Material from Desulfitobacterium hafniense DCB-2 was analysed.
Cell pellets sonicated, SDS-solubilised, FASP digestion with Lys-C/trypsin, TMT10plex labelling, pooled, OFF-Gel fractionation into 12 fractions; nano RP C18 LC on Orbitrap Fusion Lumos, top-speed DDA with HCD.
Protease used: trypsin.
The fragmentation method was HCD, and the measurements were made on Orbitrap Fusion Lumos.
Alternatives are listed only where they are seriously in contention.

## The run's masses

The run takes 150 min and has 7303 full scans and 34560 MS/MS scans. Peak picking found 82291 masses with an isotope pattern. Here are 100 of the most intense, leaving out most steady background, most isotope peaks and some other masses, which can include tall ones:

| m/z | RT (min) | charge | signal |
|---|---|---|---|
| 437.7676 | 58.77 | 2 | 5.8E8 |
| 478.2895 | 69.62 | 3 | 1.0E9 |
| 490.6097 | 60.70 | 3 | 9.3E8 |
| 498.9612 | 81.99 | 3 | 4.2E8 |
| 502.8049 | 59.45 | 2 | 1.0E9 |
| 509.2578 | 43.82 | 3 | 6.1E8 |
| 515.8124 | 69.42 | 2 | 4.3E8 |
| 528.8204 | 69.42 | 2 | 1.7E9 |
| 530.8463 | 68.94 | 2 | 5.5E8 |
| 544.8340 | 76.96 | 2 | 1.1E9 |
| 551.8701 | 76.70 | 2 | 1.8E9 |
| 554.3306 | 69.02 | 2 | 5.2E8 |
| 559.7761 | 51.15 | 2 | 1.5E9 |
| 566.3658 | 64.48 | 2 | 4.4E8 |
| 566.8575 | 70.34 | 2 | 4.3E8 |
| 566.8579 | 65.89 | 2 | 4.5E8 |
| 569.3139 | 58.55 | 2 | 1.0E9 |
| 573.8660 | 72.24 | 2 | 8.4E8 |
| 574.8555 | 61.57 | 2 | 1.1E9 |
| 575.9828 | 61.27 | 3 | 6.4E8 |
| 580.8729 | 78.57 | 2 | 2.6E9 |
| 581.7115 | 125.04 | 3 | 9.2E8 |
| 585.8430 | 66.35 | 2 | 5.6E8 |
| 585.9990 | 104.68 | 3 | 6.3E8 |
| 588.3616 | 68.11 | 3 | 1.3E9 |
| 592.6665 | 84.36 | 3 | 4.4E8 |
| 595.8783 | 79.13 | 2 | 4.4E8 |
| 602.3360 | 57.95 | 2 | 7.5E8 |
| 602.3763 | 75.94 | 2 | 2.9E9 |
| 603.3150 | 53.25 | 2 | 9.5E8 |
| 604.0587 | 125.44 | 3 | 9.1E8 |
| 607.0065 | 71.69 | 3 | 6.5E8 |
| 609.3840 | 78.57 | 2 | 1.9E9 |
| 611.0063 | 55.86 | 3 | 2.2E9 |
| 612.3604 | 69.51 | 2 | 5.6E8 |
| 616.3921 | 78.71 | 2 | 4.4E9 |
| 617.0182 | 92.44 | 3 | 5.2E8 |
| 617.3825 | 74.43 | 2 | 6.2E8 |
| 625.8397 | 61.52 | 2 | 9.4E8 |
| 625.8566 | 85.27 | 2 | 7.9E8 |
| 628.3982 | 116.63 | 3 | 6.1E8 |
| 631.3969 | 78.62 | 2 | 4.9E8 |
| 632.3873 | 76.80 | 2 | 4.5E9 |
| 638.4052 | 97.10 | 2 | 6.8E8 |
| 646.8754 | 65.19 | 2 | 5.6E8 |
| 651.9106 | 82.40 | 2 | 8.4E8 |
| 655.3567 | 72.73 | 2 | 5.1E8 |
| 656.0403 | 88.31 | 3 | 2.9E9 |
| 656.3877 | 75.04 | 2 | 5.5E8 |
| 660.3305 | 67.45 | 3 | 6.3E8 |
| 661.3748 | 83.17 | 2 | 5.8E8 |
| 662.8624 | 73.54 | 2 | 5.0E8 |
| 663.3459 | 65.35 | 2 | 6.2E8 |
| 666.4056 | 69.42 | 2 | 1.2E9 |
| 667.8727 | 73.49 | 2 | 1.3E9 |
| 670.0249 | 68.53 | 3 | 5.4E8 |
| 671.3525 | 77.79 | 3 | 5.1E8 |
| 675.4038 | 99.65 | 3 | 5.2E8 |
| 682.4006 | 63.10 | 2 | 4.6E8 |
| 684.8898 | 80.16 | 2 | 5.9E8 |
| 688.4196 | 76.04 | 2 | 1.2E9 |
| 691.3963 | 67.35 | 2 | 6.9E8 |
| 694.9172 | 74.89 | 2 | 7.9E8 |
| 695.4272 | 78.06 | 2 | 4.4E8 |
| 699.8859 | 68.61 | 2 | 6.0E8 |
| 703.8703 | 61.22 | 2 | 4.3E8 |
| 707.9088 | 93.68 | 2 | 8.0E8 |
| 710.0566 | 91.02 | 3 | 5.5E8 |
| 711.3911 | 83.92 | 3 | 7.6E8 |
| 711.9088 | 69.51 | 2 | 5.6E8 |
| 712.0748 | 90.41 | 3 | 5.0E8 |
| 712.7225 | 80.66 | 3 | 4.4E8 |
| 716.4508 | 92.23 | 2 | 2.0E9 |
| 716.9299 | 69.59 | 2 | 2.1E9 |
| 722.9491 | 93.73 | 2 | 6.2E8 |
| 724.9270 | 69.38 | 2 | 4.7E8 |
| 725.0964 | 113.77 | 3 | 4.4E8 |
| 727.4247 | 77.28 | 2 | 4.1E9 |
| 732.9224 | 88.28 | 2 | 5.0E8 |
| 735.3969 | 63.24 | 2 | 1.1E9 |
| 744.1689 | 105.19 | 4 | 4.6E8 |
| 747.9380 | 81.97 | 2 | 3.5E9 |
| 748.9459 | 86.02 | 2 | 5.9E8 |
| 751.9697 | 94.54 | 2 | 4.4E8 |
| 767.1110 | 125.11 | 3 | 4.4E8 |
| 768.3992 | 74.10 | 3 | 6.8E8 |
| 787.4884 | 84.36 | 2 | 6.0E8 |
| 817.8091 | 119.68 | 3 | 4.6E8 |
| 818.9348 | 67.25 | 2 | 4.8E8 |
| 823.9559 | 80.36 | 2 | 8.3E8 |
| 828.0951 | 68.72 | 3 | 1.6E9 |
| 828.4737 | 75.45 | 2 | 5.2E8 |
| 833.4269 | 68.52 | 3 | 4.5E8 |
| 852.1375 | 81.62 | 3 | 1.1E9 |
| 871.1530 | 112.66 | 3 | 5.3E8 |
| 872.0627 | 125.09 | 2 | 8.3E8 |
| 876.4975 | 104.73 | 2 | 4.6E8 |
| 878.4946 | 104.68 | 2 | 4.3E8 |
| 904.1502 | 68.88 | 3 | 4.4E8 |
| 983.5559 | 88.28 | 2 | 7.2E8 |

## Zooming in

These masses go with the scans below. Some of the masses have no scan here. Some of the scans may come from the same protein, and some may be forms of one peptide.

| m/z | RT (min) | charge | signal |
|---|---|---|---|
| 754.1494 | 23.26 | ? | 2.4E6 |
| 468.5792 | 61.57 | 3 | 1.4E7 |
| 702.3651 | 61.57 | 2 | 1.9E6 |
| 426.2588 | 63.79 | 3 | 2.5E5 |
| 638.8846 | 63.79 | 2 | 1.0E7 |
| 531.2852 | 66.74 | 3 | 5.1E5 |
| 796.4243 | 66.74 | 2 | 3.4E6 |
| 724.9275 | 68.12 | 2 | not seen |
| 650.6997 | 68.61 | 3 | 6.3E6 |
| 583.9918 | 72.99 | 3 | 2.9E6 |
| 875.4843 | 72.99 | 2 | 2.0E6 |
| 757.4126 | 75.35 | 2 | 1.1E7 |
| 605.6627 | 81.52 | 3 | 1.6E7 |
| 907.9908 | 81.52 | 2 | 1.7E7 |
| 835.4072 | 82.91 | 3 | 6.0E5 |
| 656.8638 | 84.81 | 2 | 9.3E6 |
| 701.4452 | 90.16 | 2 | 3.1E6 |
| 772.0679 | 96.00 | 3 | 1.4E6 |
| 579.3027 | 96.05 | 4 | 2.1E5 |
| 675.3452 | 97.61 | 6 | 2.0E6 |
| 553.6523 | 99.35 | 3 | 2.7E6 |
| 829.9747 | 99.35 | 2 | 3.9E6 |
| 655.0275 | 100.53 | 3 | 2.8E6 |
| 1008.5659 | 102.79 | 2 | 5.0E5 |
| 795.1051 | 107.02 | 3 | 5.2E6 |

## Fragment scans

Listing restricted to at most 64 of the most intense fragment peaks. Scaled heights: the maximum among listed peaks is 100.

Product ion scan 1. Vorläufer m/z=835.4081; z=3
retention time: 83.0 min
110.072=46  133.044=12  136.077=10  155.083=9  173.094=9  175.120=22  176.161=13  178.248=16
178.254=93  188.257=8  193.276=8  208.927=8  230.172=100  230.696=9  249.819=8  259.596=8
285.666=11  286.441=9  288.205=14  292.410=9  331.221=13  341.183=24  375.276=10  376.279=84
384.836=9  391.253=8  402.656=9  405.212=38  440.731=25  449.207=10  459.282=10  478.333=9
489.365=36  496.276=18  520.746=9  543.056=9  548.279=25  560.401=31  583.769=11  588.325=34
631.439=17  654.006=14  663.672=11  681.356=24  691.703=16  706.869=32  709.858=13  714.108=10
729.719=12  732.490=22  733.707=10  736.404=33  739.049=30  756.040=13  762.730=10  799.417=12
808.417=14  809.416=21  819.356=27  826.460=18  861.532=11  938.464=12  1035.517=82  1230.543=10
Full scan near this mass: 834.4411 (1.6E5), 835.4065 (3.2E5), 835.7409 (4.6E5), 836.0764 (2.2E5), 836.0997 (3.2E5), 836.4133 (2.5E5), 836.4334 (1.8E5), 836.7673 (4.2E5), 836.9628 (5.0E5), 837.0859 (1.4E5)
Match: (tmt)-EHGQQAC(cam)GC(cam)VIPSDTFAELR (prob. 0.98)
Protein: Diguanylate cyclase and metal dependent phosphohydrolase (Dhaf_4565, B8FWR8)
Interpreted peaks:
110.072,Imm-H
133.044,Imm-C(cam)
175.120,y1
230.172,tag ion
288.205,y2
331.221,a1
341.183,b4^2
405.212,b5^2
440.731,b6^2
449.207,internal-TFAE
496.276,b2
520.746,b7^2
681.356,b4
736.404,y6
809.416,b5
938.464,y8
1035.517,y9

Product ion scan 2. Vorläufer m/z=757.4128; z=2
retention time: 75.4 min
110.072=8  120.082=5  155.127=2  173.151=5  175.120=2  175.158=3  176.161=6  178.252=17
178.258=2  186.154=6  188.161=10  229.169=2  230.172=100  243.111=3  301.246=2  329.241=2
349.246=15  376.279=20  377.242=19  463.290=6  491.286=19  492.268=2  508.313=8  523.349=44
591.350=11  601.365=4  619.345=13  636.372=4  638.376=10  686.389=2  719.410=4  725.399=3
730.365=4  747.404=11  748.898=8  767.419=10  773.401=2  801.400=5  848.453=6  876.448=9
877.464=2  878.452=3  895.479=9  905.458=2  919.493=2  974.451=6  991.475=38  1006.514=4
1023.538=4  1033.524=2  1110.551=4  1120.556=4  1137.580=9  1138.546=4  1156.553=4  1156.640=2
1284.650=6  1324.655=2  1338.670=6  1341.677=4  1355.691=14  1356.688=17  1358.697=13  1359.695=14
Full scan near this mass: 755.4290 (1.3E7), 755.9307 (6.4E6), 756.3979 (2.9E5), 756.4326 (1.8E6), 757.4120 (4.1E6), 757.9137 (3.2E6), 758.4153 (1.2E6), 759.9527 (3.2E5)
Match: (tmt)-FNQQEDFK(tmt) (prob. 0.99)
Protein: Diguanylate cyclase and metal dependent phosphohydrolase (Dhaf_4565, B8FWR8)
Interpreted peaks:
120.082,Imm-F
230.172,tag ion
243.111,internal-NQ
349.246,a1
376.279,y1
377.242,b1
463.290,a2
491.286,b2
523.349,y2
591.350,a3
619.345,b3
638.376,y3
719.410,a4
747.404,b4
748.898,parent-17^2
767.419,y4
848.453,a5
876.448,b5
877.464,y5-18
878.452,y5-17
895.479,y5
974.451,b6-17
991.475,b6
1006.514,y6-17
1023.538,y6
1110.551,a7
1120.556,y7-17
1137.580,y7
1138.546,b7

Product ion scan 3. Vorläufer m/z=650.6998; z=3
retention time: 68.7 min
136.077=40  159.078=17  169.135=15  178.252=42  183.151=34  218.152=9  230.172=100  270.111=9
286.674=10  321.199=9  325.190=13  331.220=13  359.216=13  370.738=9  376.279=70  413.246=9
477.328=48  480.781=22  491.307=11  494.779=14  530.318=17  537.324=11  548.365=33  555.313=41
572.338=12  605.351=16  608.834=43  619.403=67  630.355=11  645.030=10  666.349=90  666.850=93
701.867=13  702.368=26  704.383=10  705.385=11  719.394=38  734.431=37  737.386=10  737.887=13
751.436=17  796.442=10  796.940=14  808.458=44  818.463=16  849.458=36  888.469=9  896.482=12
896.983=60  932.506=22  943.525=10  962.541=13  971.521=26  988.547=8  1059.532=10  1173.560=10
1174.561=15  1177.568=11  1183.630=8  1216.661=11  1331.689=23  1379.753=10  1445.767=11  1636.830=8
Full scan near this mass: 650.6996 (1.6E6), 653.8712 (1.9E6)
Match: (tmt)-EGRPVGYIDDAATK(tmt) (prob. 0.99)
Protein: Polysaccharide biosynthesis protein CapD (Dhaf_4505, B8FWK8)
Interpreted peaks:
136.077,Imm-Y
230.172,tag ion
286.674,b3^2
331.220,a1
359.216,b1
376.279,y1
413.246,b6^2
477.328,y2
494.779,b7^2
548.365,y3
555.313,b3-17
572.338,b3
608.834,b9^2
619.403,y4
645.030,parent-17^3
666.349,b10^2
666.850,b10^2 iso1
701.867,b11^2
734.431,y5
737.386,b12^2
737.887,b12^2 iso1
751.436,b5-17
796.442,y13^2
796.940,y13^2 iso1
808.458,b6-17
849.458,y6
962.541,y7
971.521,b7-17
988.547,b7
1216.661,b9
1331.689,b10

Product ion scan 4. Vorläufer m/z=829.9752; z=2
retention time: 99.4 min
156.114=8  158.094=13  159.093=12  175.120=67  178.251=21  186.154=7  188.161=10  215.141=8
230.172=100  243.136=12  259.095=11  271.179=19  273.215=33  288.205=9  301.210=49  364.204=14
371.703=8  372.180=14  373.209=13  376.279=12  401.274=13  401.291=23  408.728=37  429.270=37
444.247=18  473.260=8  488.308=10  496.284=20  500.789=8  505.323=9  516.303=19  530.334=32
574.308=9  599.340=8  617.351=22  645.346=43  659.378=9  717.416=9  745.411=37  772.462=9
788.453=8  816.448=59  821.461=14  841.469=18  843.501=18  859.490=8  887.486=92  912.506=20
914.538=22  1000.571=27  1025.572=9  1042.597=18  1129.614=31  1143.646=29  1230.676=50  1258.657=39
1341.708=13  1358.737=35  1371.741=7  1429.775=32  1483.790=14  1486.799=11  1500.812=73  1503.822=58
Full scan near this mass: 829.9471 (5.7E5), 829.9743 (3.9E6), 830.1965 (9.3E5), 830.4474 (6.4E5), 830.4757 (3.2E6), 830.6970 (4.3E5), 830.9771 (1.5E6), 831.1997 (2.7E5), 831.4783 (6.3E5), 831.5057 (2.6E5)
Match: (tmt)-AQSTQAAIEEILR (prob. 0.99)
Protein: Diguanylate cyclase and metal dependent phosphohydrolase (Dhaf_4565, B8FWR8)
Interpreted peaks:
158.094,y1-17
175.120,y1
215.141,internal-IE-28
230.172,tag ion
243.136,internal-IE
259.095,internal-EE
271.179,y2-17
273.215,a1
288.205,y2
301.210,b1
372.180,internal-IEE
401.274,a2
401.291,y3
429.270,b2
488.308,a3
516.303,b3
530.334,y4
599.340,b4-18
617.351,b4
659.378,y5
717.416,a5
745.411,b5
772.462,y6
788.453,a6
816.448,b6
821.461,parent-17^2
843.501,y7
859.490,a7
887.486,b7
914.538,y8
1000.571,b8
1025.572,y9-17
1042.597,y9
1129.614,b9
1143.646,y10
1230.676,y11
1258.657,b10
1341.708,y12-17
1358.737,y12
1371.741,b11

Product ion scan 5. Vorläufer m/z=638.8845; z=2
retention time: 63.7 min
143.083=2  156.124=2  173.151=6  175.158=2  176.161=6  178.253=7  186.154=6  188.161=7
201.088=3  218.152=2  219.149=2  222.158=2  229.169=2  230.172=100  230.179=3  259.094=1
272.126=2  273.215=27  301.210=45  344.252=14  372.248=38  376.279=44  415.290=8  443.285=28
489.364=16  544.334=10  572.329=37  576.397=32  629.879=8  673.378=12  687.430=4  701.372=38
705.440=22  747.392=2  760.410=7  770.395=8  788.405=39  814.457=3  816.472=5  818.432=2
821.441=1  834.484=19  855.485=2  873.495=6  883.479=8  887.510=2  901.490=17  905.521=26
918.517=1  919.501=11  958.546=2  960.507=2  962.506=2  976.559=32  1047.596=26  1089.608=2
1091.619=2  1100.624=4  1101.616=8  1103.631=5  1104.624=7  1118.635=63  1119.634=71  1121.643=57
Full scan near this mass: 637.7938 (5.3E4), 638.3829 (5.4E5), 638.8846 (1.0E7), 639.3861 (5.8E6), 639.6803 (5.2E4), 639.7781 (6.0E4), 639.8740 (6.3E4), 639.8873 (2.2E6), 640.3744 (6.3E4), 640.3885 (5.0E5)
Match: (tmt)-AAAEESLK(tmt) (prob. 0.99)
Protein: Diguanylate cyclase and metal dependent phosphohydrolase (Dhaf_4565, B8FWR8)
Interpreted peaks:
143.083,internal-AA
201.088,internal-AE
230.172,tag ion
259.094,internal-EE
272.126,internal-AAE
273.215,a1
301.210,b1
344.252,a2
372.248,b2
376.279,y1
415.290,a3
443.285,b3
489.364,y2
544.334,a4
572.329,b4
576.397,y3
629.879,parent-18^2
673.378,a5
687.430,y4-18
701.372,b5
705.440,y4
760.410,a6
770.395,b6-18
788.405,b6
816.472,y5-18
834.484,y5
873.495,a7
883.479,b7-18
887.510,y6-18
901.490,b7
905.521,y6
958.546,y7-18
976.559,y7

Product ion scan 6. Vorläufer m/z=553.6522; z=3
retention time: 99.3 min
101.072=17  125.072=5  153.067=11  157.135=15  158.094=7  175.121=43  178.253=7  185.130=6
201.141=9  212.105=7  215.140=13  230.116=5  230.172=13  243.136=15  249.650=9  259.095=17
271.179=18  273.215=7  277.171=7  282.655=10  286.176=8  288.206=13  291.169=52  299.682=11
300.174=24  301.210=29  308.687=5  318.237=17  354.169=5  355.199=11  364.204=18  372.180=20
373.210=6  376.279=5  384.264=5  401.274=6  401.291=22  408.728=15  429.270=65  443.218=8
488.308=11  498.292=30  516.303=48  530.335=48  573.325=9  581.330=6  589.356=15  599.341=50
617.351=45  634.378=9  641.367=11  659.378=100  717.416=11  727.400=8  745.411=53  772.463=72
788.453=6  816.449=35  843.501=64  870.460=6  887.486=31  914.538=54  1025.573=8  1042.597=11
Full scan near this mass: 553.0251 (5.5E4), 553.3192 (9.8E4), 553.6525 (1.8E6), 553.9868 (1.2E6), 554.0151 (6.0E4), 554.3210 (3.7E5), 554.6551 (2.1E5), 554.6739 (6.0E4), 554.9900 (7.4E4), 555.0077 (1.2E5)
Same neutral mass as scan 4, in a different charge state and at about the same time. Recurring here: that scan's y2, y3, y4, y5, y6, y7, y8 and y9.
Match: (tmt)-AQSTQAAIEEILR (prob. 0.99)
Protein: Diguanylate cyclase and metal dependent phosphohydrolase (Dhaf_4565, B8FWR8)
Interpreted peaks:
101.072,Imm-Q
157.135,internal-AI-28
158.094,y1-17
175.121,y1
185.130,internal-AI
212.105,internal-TQ-18
215.140,internal-IE-28
230.116,internal-TQ
230.172,tag ion
243.136,internal-IE
259.095,internal-EE
271.179,y2-17
273.215,a1
288.206,y2
301.210,b1
354.169,internal-IEE-18
372.180,internal-IEE
384.264,y3-17
401.274,a2
401.291,y3
429.270,b2
443.218,internal-AIEE
488.308,a3
498.292,b3-18
516.303,b3
530.335,y4
589.356,a4
599.341,b4-18
617.351,b4
641.367,y5-18
659.378,y5
717.416,a5
727.400,b5-18
745.411,b5
772.463,y6
788.453,a6
816.449,b6
843.501,y7
870.460,b7-17
887.486,b7
914.538,y8
1025.573,y9-17
1042.597,y9

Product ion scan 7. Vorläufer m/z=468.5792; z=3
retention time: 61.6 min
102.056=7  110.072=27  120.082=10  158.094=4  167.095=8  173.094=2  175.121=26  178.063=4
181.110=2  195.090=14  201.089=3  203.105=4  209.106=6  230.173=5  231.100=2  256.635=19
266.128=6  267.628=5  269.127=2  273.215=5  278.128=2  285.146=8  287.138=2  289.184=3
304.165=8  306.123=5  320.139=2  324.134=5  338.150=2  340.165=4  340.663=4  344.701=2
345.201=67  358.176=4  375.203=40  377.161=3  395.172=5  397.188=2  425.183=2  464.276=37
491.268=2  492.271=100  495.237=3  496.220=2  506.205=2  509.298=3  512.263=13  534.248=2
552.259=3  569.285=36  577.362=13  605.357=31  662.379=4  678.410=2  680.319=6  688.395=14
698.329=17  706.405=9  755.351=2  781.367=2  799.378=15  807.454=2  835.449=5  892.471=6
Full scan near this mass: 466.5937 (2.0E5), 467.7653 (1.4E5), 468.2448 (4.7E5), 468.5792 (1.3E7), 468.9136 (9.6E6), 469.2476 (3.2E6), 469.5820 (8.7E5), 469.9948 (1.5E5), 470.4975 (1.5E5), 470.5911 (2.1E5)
Match: (tmt)-DFITEGHAER (prob. 0.99)
Protein: Diguanylate cyclase and metal dependent phosphohydrolase (Dhaf_4565, B8FWR8)
Interpreted peaks:
102.056,Imm-E
110.072,Imm-H
120.082,Imm-F
158.094,y1-17
167.095,internal-GH-28
173.094,internal-AE-28
175.121,y1
181.110,internal-HA-28
195.090,internal-GH
201.089,internal-AE
203.105,internal-TE-28
209.106,internal-HA
230.173,tag ion
231.100,internal-TE
256.635,y4^2
266.128,internal-GHA
285.146,y5^2
287.138,y2-17
304.165,y2
306.123,internal-EGH-18
320.139,internal-HAE-18
324.134,internal-EGH
338.150,internal-HAE
340.663,y6-18^2
345.201,b1
358.176,y3-17
375.203,y3
395.172,internal-EGHA
425.183,internal-TEGH
464.276,a2
492.271,b2
495.237,y4-17
512.263,y4
552.259,y5-17
569.285,y5
577.362,a3
605.357,b3
678.410,a4
680.319,y6-18
688.395,b4-18
698.329,y6
706.405,b4
781.367,y7-18
799.378,y7
807.454,a5
835.449,b5
892.471,b6

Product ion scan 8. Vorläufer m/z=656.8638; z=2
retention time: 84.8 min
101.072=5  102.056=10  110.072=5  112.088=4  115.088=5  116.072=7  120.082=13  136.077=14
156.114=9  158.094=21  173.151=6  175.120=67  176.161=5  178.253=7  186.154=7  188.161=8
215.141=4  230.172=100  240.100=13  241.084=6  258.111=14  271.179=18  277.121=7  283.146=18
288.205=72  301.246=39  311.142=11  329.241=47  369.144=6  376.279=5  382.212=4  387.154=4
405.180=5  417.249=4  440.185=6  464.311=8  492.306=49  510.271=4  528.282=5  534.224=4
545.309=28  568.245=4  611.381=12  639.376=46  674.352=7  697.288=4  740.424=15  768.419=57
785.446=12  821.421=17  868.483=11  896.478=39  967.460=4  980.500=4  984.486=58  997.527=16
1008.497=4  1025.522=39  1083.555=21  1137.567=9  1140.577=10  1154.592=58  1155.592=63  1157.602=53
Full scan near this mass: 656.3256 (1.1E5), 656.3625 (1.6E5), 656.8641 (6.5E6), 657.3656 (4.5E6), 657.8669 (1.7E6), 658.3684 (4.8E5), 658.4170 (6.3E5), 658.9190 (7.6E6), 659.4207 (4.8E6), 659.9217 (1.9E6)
Match: (tmt)-VYFEQELR (prob. 0.99)
Protein: Diguanylate cyclase and metal dependent phosphohydrolase (Dhaf_4565, B8FWR8)
Interpreted peaks:
101.072,Imm-Q
102.056,Imm-E
112.088,Imm-R-17
120.082,Imm-F
136.077,Imm-Y
158.094,y1-17
175.120,y1
230.172,tag ion
240.100,internal-EQ-18
258.111,internal-EQ
271.179,y2-17
277.121,internal-FE
283.146,internal-YF-28
288.205,y2
301.246,a1
311.142,internal-YF
329.241,b1
369.144,internal-EQE-18
387.154,internal-EQE
405.180,internal-FEQ
417.249,y3
440.185,internal-YFE
464.311,a2
492.306,b2
528.282,y4-17
534.224,internal-FEQE
545.309,y4
568.245,internal-YFEQ
611.381,a3
639.376,b3
674.352,y5
740.424,a4
768.419,b4
821.421,y6
868.483,a5
896.478,b5
967.460,y7-17
984.486,y7
997.527,a6
1008.497,b6-17
1025.522,b6

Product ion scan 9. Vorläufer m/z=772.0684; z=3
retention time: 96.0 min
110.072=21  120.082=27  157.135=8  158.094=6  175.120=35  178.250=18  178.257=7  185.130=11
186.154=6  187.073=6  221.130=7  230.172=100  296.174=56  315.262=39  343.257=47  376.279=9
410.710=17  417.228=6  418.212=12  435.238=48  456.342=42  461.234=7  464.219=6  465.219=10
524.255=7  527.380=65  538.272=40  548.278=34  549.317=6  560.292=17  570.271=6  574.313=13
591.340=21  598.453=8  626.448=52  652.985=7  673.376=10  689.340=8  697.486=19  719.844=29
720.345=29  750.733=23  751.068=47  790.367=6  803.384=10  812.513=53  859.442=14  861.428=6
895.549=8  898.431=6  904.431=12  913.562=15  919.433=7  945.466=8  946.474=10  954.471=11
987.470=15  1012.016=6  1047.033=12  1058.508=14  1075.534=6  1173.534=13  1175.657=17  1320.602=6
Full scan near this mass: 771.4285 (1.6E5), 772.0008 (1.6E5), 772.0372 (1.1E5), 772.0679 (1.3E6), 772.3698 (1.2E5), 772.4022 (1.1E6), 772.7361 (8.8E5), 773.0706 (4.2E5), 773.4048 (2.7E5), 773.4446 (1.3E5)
Match: (tmt)-ILAVADTFDAM(ox)TNDRPYR (prob. 0.99)
Protein: Diguanylate cyclase and metal dependent phosphohydrolase (Dhaf_4565, B8FWR8)
Interpreted peaks:
120.082,Imm-F
157.135,internal-LA-28
158.094,y1-17
175.120,y1
185.130,internal-LA
187.073,internal-AD
230.172,tag ion
296.174,y4^2
315.262,a1
343.257,b1
410.710,y6^2
417.228,y3-18
418.212,y3-17
435.238,y3
456.342,b2
461.234,y7^2
527.380,b3
538.272,y9-64^2
570.271,y9^2
574.313,y4-17
591.340,y4
598.453,a4
626.448,b4
689.340,y5-17
697.486,b5
750.733,parent-64^3
751.068,parent-64^3 iso1
803.384,y6-17
812.513,b6
895.549,b7-18
904.431,y7-17
913.562,b7
1075.534,y9-64
1175.657,b9

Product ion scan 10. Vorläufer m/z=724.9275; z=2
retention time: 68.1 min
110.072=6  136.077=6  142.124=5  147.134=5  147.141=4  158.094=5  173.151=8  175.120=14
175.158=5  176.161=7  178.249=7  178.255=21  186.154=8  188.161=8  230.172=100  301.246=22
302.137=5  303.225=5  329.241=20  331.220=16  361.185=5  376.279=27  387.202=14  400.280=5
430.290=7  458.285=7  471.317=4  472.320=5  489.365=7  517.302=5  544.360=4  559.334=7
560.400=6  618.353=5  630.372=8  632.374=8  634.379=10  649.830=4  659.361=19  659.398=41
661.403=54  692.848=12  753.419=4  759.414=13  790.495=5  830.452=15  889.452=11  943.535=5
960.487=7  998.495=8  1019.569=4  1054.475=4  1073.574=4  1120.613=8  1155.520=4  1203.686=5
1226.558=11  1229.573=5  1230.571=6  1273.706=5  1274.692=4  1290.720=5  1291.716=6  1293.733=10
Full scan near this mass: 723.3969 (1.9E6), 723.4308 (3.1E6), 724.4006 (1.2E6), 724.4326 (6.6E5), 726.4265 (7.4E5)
Match: (tmt)-VTNDTEAIK(tmt) (prob. 0.99)
Protein: ABC transporter related (Dhaf_2848, B8FXF2)
Interpreted peaks:
230.172,tag ion
301.246,a1
302.137,internal-TEA
329.241,b1
376.279,y1
430.290,b2
489.365,y2
560.400,y3
659.361,b4
790.495,y5
889.452,b6
960.487,b7
1019.569,y7
1073.574,b8
1120.613,y8

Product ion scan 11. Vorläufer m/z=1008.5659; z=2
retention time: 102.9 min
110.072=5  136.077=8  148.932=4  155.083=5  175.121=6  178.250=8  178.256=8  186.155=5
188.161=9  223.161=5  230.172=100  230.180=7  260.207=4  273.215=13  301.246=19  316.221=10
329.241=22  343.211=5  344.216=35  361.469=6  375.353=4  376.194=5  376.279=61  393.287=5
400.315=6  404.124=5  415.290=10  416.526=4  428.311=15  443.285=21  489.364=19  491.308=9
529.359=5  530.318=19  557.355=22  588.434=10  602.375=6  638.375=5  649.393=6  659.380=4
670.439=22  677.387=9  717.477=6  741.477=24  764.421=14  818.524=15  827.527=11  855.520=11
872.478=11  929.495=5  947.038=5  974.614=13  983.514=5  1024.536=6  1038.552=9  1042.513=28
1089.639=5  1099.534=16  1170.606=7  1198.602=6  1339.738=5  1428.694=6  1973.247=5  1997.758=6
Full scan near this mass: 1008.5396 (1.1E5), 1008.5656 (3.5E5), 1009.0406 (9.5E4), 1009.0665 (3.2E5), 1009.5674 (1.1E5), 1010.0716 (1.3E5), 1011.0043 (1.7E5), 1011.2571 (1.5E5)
Match: (tmt)-NVSFSYDGVTEVLK(tmt) (prob. 0.99)
Protein: ABC transporter related (Dhaf_2848, B8FXF2)
Interpreted peaks:
136.077,Imm-Y
230.172,tag ion
316.221,a1
344.216,b1
376.279,y1
415.290,a2
443.285,b2
489.364,y2
530.318,b3
588.434,y3
649.393,a4
659.380,b4-18
677.387,b4
717.477,y4
764.421,b5
818.524,y5
974.614,y7
1042.513,b7
1089.639,y8
1099.534,b8
1170.606,a9
1198.602,b9
1339.738,y10
1428.694,b11

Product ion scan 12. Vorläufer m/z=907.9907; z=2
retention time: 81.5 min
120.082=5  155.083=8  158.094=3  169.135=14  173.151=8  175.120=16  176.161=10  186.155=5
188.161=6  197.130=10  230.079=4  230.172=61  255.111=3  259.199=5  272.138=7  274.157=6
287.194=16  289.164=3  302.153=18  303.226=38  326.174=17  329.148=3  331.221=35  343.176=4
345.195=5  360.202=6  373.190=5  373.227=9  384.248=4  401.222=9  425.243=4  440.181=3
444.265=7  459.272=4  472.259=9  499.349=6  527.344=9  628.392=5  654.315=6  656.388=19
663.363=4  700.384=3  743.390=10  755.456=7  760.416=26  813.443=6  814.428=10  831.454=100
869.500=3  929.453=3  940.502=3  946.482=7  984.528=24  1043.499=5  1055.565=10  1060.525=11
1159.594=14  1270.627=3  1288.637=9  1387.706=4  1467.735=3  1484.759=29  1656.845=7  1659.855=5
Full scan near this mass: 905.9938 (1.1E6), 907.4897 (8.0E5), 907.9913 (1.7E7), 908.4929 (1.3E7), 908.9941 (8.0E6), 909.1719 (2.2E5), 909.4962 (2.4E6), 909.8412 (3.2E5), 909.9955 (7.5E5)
Match: (tmt)-TPVEVNDAPGFVANR (prob. 0.99)
Protein: 3-hydroxybutyryl-CoA dehydrogenase (Dhaf_2864, B8FXG8)
Interpreted peaks:
120.082,Imm-F
155.083,internal-PG
158.094,y1-17
169.135,internal-PV-28
175.120,y1
197.130,internal-PV
230.079,internal-ND
230.172,tag ion
272.138,y2-17
289.164,y2
302.153,internal-PGF
303.226,a1
326.174,internal-PVE
329.148,internal-VND
331.221,b1
343.176,y3-17
360.202,y3
373.190,internal-APGF
401.222,internal-PGFV
425.243,internal-PVEV
459.272,y4
472.259,internal-PGFVA
499.349,a3
527.344,b3
628.392,a4
654.315,internal-PVEVND
656.388,b4
663.363,y6
743.390,y7-17
755.456,b5
760.416,y7
814.428,y8-17
831.454,y8
869.500,b6
929.453,y9-17
946.482,y9
984.528,b7
1043.499,y10-17
1055.565,b8
1060.525,y10
1159.594,y11
1270.627,y12-18
1288.637,y12
1387.706,y13
1467.735,y14-17
1484.759,y14

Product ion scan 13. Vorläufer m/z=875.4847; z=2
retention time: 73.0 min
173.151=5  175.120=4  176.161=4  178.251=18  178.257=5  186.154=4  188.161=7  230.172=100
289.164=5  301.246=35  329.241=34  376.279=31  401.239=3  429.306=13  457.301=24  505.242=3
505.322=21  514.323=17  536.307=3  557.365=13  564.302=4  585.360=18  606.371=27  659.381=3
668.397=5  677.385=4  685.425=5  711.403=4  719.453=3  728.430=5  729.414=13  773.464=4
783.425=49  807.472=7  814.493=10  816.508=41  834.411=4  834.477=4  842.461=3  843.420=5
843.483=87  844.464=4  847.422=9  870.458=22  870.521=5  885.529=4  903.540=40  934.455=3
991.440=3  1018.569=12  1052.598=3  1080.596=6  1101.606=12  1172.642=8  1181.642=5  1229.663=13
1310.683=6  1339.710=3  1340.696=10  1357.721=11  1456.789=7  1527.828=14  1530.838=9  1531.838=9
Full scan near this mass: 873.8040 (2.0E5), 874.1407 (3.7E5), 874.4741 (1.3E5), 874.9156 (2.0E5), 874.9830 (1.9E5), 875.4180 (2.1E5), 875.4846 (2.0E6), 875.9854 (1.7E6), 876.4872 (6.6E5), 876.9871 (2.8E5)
Match: (tmt)-VQGAM(ox)DSPLTEK(tmt) (prob. 0.99)
Protein: Phosphoglycerate mutase (Dhaf_2989, B8FYT9)
Interpreted peaks:
230.172,tag ion
301.246,a1
329.241,b1
376.279,y1
429.306,a2
457.301,b2
505.322,y2
514.323,b3
557.365,a4
585.360,b4
606.371,y3
668.397,b5-64
719.453,y4
783.425,b6-64
816.508,y5
843.483,parent-64^2
847.422,b6
870.458,b7-64
885.529,y6-18
903.540,y6
934.455,b7
1018.569,y7
1080.596,b9-64
1101.606,y8-64
1172.642,y9-64
1181.642,b10-64
1229.663,y10-64
1310.683,b11-64
1357.721,y11-64

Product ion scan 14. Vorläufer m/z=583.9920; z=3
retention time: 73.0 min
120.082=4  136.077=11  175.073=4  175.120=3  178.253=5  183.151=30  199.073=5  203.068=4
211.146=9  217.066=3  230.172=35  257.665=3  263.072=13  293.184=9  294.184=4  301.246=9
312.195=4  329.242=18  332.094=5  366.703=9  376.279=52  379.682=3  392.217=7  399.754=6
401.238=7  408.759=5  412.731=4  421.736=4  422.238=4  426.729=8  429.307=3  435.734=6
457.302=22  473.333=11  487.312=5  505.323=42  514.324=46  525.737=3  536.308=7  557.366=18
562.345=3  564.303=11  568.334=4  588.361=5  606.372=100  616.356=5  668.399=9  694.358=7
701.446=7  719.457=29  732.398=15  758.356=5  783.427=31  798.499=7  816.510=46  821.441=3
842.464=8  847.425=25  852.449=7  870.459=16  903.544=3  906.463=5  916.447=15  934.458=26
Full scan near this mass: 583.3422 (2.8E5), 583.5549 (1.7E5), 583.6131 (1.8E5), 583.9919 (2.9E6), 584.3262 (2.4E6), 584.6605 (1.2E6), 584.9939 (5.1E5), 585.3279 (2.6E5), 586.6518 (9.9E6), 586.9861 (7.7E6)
The same neutral mass as scan 13, in a different charge state and at about the same time. Recurring here: that scan's b6, b7, y1, y2, y3, y4, y5 and y6.
Match: (tmt)-VQGAM(ox)DSPLTEK(tmt) (prob. 0.99)
Protein: Phosphoglycerate mutase (Dhaf_2989, B8FYT9)
Interpreted peaks:
175.073,internal-DS-28
183.151,internal-PL-28
203.068,internal-DS
211.146,internal-PL
230.172,tag ion
263.072,internal-M(ox)D
294.184,internal-PLT-18
301.246,a1
312.195,internal-PLT
329.242,b1
376.279,y1
399.754,y5-18^2
408.759,y5^2
429.307,a2
457.302,b2
487.312,y2-18
505.323,y2
514.324,b3
568.334,b4-17
588.361,y3-18
606.372,y3
668.399,b5-64
701.446,y4-18
719.457,y4
732.398,b5
783.427,b6-64
798.499,y5-18
816.510,y5
847.425,b6
870.459,b7-64
903.544,y6
906.463,a7
916.447,b7-18
934.458,b7

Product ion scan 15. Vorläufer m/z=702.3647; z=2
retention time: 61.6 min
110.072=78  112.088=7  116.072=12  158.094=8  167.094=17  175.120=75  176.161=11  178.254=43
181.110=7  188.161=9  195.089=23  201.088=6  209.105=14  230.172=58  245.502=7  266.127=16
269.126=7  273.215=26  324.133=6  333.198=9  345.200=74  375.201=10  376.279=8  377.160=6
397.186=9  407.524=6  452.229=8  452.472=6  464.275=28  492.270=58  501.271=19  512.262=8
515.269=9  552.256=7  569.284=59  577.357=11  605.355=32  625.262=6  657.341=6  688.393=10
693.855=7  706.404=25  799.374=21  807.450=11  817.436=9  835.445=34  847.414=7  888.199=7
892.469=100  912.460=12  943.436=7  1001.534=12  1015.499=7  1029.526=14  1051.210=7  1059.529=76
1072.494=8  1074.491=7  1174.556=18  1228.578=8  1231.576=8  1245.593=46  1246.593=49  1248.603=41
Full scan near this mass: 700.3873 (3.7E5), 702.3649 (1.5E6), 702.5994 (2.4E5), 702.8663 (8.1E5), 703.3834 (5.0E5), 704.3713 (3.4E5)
Same neutral mass as scan 7, at another charge and at about the same time. The peaks in common include that scan's b4, b5, b6, y1, y3, y4, y5 and y7.
Match: (tmt)-DFITEGHAER (prob. 0.99)
Protein: Diguanylate cyclase and metal dependent phosphohydrolase (Dhaf_4565, B8FWR8)
Interpreted peaks:
110.072,Imm-H
112.088,Imm-R-17
158.094,y1-17
167.094,internal-GH-28
175.120,y1
181.110,internal-HA-28
195.089,internal-GH
201.088,internal-AE
209.105,internal-HA
230.172,tag ion
266.127,internal-GHA
324.133,internal-EGH
345.200,b1
375.201,y3
464.275,a2
492.270,b2
512.262,y4
515.269,b7^2
552.256,y5-17
569.284,y5
577.357,a3
605.355,b3
688.393,b4-18
693.855,parent-17^2
706.404,b4
799.374,y7
807.450,a5
817.436,b5-18
835.445,b5
892.469,b6
912.460,y8
1001.534,a7
1029.526,b7
1059.529,y9

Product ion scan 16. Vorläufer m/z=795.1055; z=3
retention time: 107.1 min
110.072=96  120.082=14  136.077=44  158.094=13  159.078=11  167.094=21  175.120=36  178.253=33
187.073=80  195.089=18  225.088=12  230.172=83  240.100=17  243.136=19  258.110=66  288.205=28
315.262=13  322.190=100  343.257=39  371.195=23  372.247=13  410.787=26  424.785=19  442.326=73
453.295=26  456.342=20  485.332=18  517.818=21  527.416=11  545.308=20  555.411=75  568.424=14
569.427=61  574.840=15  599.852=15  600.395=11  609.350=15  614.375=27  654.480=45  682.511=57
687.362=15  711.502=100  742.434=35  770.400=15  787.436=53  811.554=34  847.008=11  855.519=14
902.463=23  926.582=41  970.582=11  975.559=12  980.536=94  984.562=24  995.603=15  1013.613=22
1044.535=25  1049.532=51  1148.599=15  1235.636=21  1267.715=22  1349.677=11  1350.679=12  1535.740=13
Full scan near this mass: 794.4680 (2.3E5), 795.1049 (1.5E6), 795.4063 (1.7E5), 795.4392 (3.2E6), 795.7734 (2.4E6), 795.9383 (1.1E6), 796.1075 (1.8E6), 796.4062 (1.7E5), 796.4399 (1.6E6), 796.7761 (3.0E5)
Match: (tmt)-LVIVGHGENSVFDIEQELR (prob. 0.99)
Protein: Polysaccharide biosynthesis protein CapD (Dhaf_4505, B8FWK8)
Interpreted peaks:
110.072,Imm-H
120.082,Imm-F
158.094,y1-17
159.078,internal-GE-28
167.094,internal-GH-28
175.120,y1
187.073,internal-GE
195.089,internal-GH
230.172,tag ion
240.100,internal-EQ-18
243.136,internal-IE
258.110,internal-EQ
288.205,y2
315.262,a1
343.257,b1
371.195,internal-IEQ
424.785,b6^2
442.326,b2
453.295,b7^2
517.818,b8^2
527.416,a3
545.308,y4
555.411,b3
574.840,b9^2
609.350,b10-18^2
654.480,b4
711.502,b5
787.436,y6
902.463,y7
1049.532,y8
1148.599,y9
1235.636,y10
1349.677,y11
1350.679,y11 iso1
1535.740,y13

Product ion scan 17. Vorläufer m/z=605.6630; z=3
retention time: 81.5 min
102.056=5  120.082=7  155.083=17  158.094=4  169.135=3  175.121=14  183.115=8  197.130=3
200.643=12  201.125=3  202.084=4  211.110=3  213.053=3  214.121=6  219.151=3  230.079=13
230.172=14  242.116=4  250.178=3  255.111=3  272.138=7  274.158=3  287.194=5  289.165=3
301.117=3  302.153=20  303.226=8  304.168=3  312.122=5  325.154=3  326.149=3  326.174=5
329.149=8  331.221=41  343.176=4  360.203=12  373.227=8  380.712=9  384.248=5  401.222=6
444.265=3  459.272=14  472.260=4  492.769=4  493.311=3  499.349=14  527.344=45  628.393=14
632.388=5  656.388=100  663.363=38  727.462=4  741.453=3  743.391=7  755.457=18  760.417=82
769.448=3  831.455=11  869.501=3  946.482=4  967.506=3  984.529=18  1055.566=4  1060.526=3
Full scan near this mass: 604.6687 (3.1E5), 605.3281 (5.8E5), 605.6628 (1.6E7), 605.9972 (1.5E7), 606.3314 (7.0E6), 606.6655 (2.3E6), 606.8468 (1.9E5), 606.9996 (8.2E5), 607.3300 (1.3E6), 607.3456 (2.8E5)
The same neutral mass as scan 12, in a different charge state and at about the same time. The peaks in common include that scan's y2, y3, y4, y6, y7, y8, y9 and y10.
Match: (tmt)-TPVEVNDAPGFVANR (prob. 0.99)
Protein: 3-hydroxybutyryl-CoA dehydrogenase (Dhaf_2864, B8FXG8)
Interpreted peaks:
102.056,Imm-E
120.082,Imm-F
155.083,internal-PG
158.094,y1-17
169.135,internal-PV-28
175.121,y1
197.130,internal-PV
202.084,internal-ND-28
214.121,internal-VN
230.079,internal-ND
230.172,tag ion
272.138,y2-17
289.165,y2
301.117,internal-NDA
302.153,internal-PGF
303.226,a1
304.168,internal-GFV
326.174,internal-PVE
329.149,internal-VND
331.221,b1
343.176,y3-17
360.203,y3
380.712,y7^2
401.222,internal-PGFV
459.272,y4
472.260,internal-PGFVA
499.349,a3
527.344,b3
628.393,a4
656.388,b4
663.363,y6
727.462,a5
743.391,y7-17
755.457,b5
760.417,y7
831.455,y8
869.501,b6
946.482,y9
967.506,b7-17
984.529,b7
1055.566,b8
1060.526,y10

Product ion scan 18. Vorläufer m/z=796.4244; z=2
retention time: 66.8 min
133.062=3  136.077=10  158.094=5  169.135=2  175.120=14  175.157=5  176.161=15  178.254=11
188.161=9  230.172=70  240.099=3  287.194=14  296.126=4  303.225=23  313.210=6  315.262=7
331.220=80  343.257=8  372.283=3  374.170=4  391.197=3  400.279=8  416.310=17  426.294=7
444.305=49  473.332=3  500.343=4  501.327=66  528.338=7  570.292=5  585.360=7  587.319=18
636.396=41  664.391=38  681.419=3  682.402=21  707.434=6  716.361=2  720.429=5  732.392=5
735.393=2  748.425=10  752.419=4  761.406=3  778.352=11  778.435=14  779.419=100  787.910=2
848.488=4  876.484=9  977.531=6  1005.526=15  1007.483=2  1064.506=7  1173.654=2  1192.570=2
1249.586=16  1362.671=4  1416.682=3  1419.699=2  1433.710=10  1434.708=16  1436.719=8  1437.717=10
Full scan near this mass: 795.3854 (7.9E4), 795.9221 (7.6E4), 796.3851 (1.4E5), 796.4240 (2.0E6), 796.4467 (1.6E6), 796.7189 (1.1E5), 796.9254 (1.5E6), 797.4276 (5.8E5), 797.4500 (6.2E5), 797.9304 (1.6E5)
Match: (tmt)-LGQGYQEPVSER (prob. 0.99)
Protein: ABC transporter related (Dhaf_2848, B8FXF2)
Interpreted peaks:
136.077,Imm-Y
158.094,y1-17
175.120,y1
230.172,tag ion
315.262,a1
343.257,b1
372.283,a2
374.170,y3-17
391.197,y3
400.279,b2
500.343,a3
528.338,b3
570.292,y5-17
585.360,b4
587.319,y5
716.361,y6
720.429,a5
748.425,b5
787.910,parent-17^2
848.488,a6
876.484,b6
977.531,a7
1005.526,b7
1007.483,y8
1064.506,y9
1192.570,y10
1249.586,y11

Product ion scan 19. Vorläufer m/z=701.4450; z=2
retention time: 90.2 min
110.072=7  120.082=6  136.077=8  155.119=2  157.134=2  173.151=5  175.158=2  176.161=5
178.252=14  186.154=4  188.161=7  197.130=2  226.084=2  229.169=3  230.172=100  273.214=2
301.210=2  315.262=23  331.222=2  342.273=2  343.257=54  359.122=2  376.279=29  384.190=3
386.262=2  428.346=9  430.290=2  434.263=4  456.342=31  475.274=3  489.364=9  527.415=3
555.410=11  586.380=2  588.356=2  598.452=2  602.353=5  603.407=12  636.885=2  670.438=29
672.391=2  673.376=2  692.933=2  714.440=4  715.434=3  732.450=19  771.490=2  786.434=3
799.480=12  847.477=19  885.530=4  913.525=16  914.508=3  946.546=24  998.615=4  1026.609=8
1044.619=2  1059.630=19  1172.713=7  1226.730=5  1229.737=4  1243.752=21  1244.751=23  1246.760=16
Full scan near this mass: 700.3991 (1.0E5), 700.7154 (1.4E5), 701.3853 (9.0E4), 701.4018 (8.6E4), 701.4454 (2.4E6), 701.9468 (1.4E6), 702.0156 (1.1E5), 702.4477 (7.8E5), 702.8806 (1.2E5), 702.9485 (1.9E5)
Match: (tmt)-LIVDENLK(tmt) (prob. 0.99)
Protein: Diguanylate cyclase and metal dependent phosphohydrolase (Dhaf_4565, B8FWR8)
Interpreted peaks:
230.172,tag ion
315.262,a1
343.257,b1
359.122,internal-DEN
376.279,y1
428.346,a2
456.342,b2
489.364,y2
527.415,a3
555.410,b3
586.380,y3-17
603.407,y3
670.438,b4
692.933,parent-17^2
714.440,y4-18
732.450,y4
771.490,a5
799.480,b5
847.477,y5
885.530,a6
913.525,b6
946.546,y6
998.615,a7
1026.609,b7
1059.630,y7

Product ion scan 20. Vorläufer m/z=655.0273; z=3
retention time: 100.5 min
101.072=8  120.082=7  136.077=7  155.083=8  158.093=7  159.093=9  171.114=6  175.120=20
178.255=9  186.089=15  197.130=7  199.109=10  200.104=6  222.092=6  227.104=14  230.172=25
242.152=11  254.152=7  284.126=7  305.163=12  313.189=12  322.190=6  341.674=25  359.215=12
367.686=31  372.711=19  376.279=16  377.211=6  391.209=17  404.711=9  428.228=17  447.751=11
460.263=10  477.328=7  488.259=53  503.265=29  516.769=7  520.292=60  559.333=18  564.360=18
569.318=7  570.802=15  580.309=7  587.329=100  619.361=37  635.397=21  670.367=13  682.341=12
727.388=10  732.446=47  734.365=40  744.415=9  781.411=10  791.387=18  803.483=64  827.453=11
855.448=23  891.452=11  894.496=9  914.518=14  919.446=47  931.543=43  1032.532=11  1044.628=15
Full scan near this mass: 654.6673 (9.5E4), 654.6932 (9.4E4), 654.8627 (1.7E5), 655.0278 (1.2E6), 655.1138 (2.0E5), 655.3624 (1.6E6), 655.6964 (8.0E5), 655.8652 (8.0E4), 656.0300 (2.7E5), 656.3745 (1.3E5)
Match: (tmt)-EEVM(ox)GQLQAIVPTFR (prob. 0.99)
Protein: Polysaccharide biosynthesis protein CapD (Dhaf_4505, B8FWK8)
Interpreted peaks:
101.072,Imm-Q
120.082,Imm-F
158.093,y1-17
171.114,internal-PT-28
175.120,y1
186.089,internal-GQ
197.130,internal-VP
199.109,internal-PT
200.104,internal-QA
230.172,tag ion
242.152,internal-QL
305.163,y2-17
313.189,internal-LQA
322.190,y2
359.215,b1
460.263,a2
488.259,b2
503.265,y4-17
520.292,y4
559.333,a3
569.318,b3-18
587.329,b3
619.361,y5
670.367,b4-64
727.388,b5-64
732.446,y6
734.365,b4
791.387,b5
803.483,y7
855.448,b6-64
891.452,a6
914.518,y8-17
919.446,b6
931.543,y8
1032.532,b7
1044.628,y9

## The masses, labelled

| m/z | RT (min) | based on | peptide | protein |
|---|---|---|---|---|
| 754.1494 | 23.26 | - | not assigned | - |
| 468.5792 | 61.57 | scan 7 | (tmt)-DFITEGHAER | Diguanylate cyclase and metal dependent phosphohydrolase (B8FWR8) |
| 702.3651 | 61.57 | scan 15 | (tmt)-DFITEGHAER | Diguanylate cyclase and metal dependent phosphohydrolase (B8FWR8) |
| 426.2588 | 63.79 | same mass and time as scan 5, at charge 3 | (tmt)-AAAEESLK(tmt) | Diguanylate cyclase and metal dependent phosphohydrolase (B8FWR8) |
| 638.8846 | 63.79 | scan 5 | (tmt)-AAAEESLK(tmt) | Diguanylate cyclase and metal dependent phosphohydrolase (B8FWR8) |
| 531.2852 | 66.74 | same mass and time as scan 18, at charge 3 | (tmt)-LGQGYQEPVSER | ABC transporter related (B8FXF2) |
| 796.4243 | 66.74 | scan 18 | (tmt)-LGQGYQEPVSER | ABC transporter related (B8FXF2) |
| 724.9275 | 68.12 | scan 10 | (tmt)-VTNDTEAIK(tmt) | ABC transporter related (B8FXF2) |
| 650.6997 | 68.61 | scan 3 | (tmt)-EGRPVGYIDDAATK(tmt) | Polysaccharide biosynthesis protein CapD (B8FWK8) |
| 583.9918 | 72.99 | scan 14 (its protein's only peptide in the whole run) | (tmt)-VQGAM(ox)DSPLTEK(tmt) | Phosphoglycerate mutase (B8FYT9) (rests on one peptide) |
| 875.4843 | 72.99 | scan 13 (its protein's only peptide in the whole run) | (tmt)-VQGAM(ox)DSPLTEK(tmt) | Phosphoglycerate mutase (B8FYT9) (rests on one peptide) |
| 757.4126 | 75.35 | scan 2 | (tmt)-FNQQEDFK(tmt) | Diguanylate cyclase and metal dependent phosphohydrolase (B8FWR8) |
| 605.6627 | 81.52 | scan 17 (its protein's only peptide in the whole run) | (tmt)-TPVEVNDAPGFVANR | 3-hydroxybutyryl-CoA dehydrogenase (B8FXG8) (rests on one peptide) |
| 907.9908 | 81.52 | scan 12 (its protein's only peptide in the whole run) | (tmt)-TPVEVNDAPGFVANR | 3-hydroxybutyryl-CoA dehydrogenase (B8FXG8) (rests on one peptide) |
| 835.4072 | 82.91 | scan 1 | (tmt)-EHGQQAC(cam)GC(cam)VIPSDTFAELR | Diguanylate cyclase and metal dependent phosphohydrolase (B8FWR8) |
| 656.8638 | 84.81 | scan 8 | (tmt)-VYFEQELR | Diguanylate cyclase and metal dependent phosphohydrolase (B8FWR8) |
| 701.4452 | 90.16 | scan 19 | (tmt)-LIVDENLK(tmt) | Diguanylate cyclase and metal dependent phosphohydrolase (B8FWR8) |
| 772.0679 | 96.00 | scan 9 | (tmt)-ILAVADTFDAM(ox)TNDRPYR | Diguanylate cyclase and metal dependent phosphohydrolase (B8FWR8) |
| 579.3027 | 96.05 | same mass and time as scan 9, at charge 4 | (tmt)-ILAVADTFDAM(ox)TNDRPYR | Diguanylate cyclase and metal dependent phosphohydrolase (B8FWR8) |
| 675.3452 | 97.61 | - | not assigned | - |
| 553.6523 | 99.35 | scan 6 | (tmt)-AQSTQAAIEEILR | Diguanylate cyclase and metal dependent phosphohydrolase (B8FWR8) |
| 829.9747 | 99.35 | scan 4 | (tmt)-AQSTQAAIEEILR | Diguanylate cyclase and metal dependent phosphohydrolase (B8FWR8) |
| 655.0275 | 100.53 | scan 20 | (tmt)-EEVM(ox)GQLQAIVPTFR | Polysaccharide biosynthesis protein CapD (B8FWK8) |
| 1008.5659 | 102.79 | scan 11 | (tmt)-NVSFSYDGVTEVLK(tmt) | ABC transporter related (B8FXF2) |
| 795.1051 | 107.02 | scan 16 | (tmt)-LVIVGHGENSVFDIEQELR | Polysaccharide biosynthesis protein CapD (B8FWK8) |

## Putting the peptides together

- Scans 1, 2, 4, 5, 6, 7, 8, 9, 15 and 19: 8 peptides of Diguanylate cyclase and metal dependent phosphohydrolase (Dhaf_4565, B8FWR8). These scans cover residues 222-237, 264-283, 391-398, 513-520, 669-678, 784-801 and 803-815 of its 833 residues.
- Scans 3, 16 and 20: 3 peptides of Polysaccharide biosynthesis protein CapD (Dhaf_4505, B8FWK8). These scans cover residues 160-173, 302-320 and 586-600 of its 610 residues.
- Scans 10, 11 and 18: 3 peptides of ABC transporter related (Dhaf_2848, B8FXF2). These scans cover residues 139-147, 368-381 and 486-497 of its 606 residues.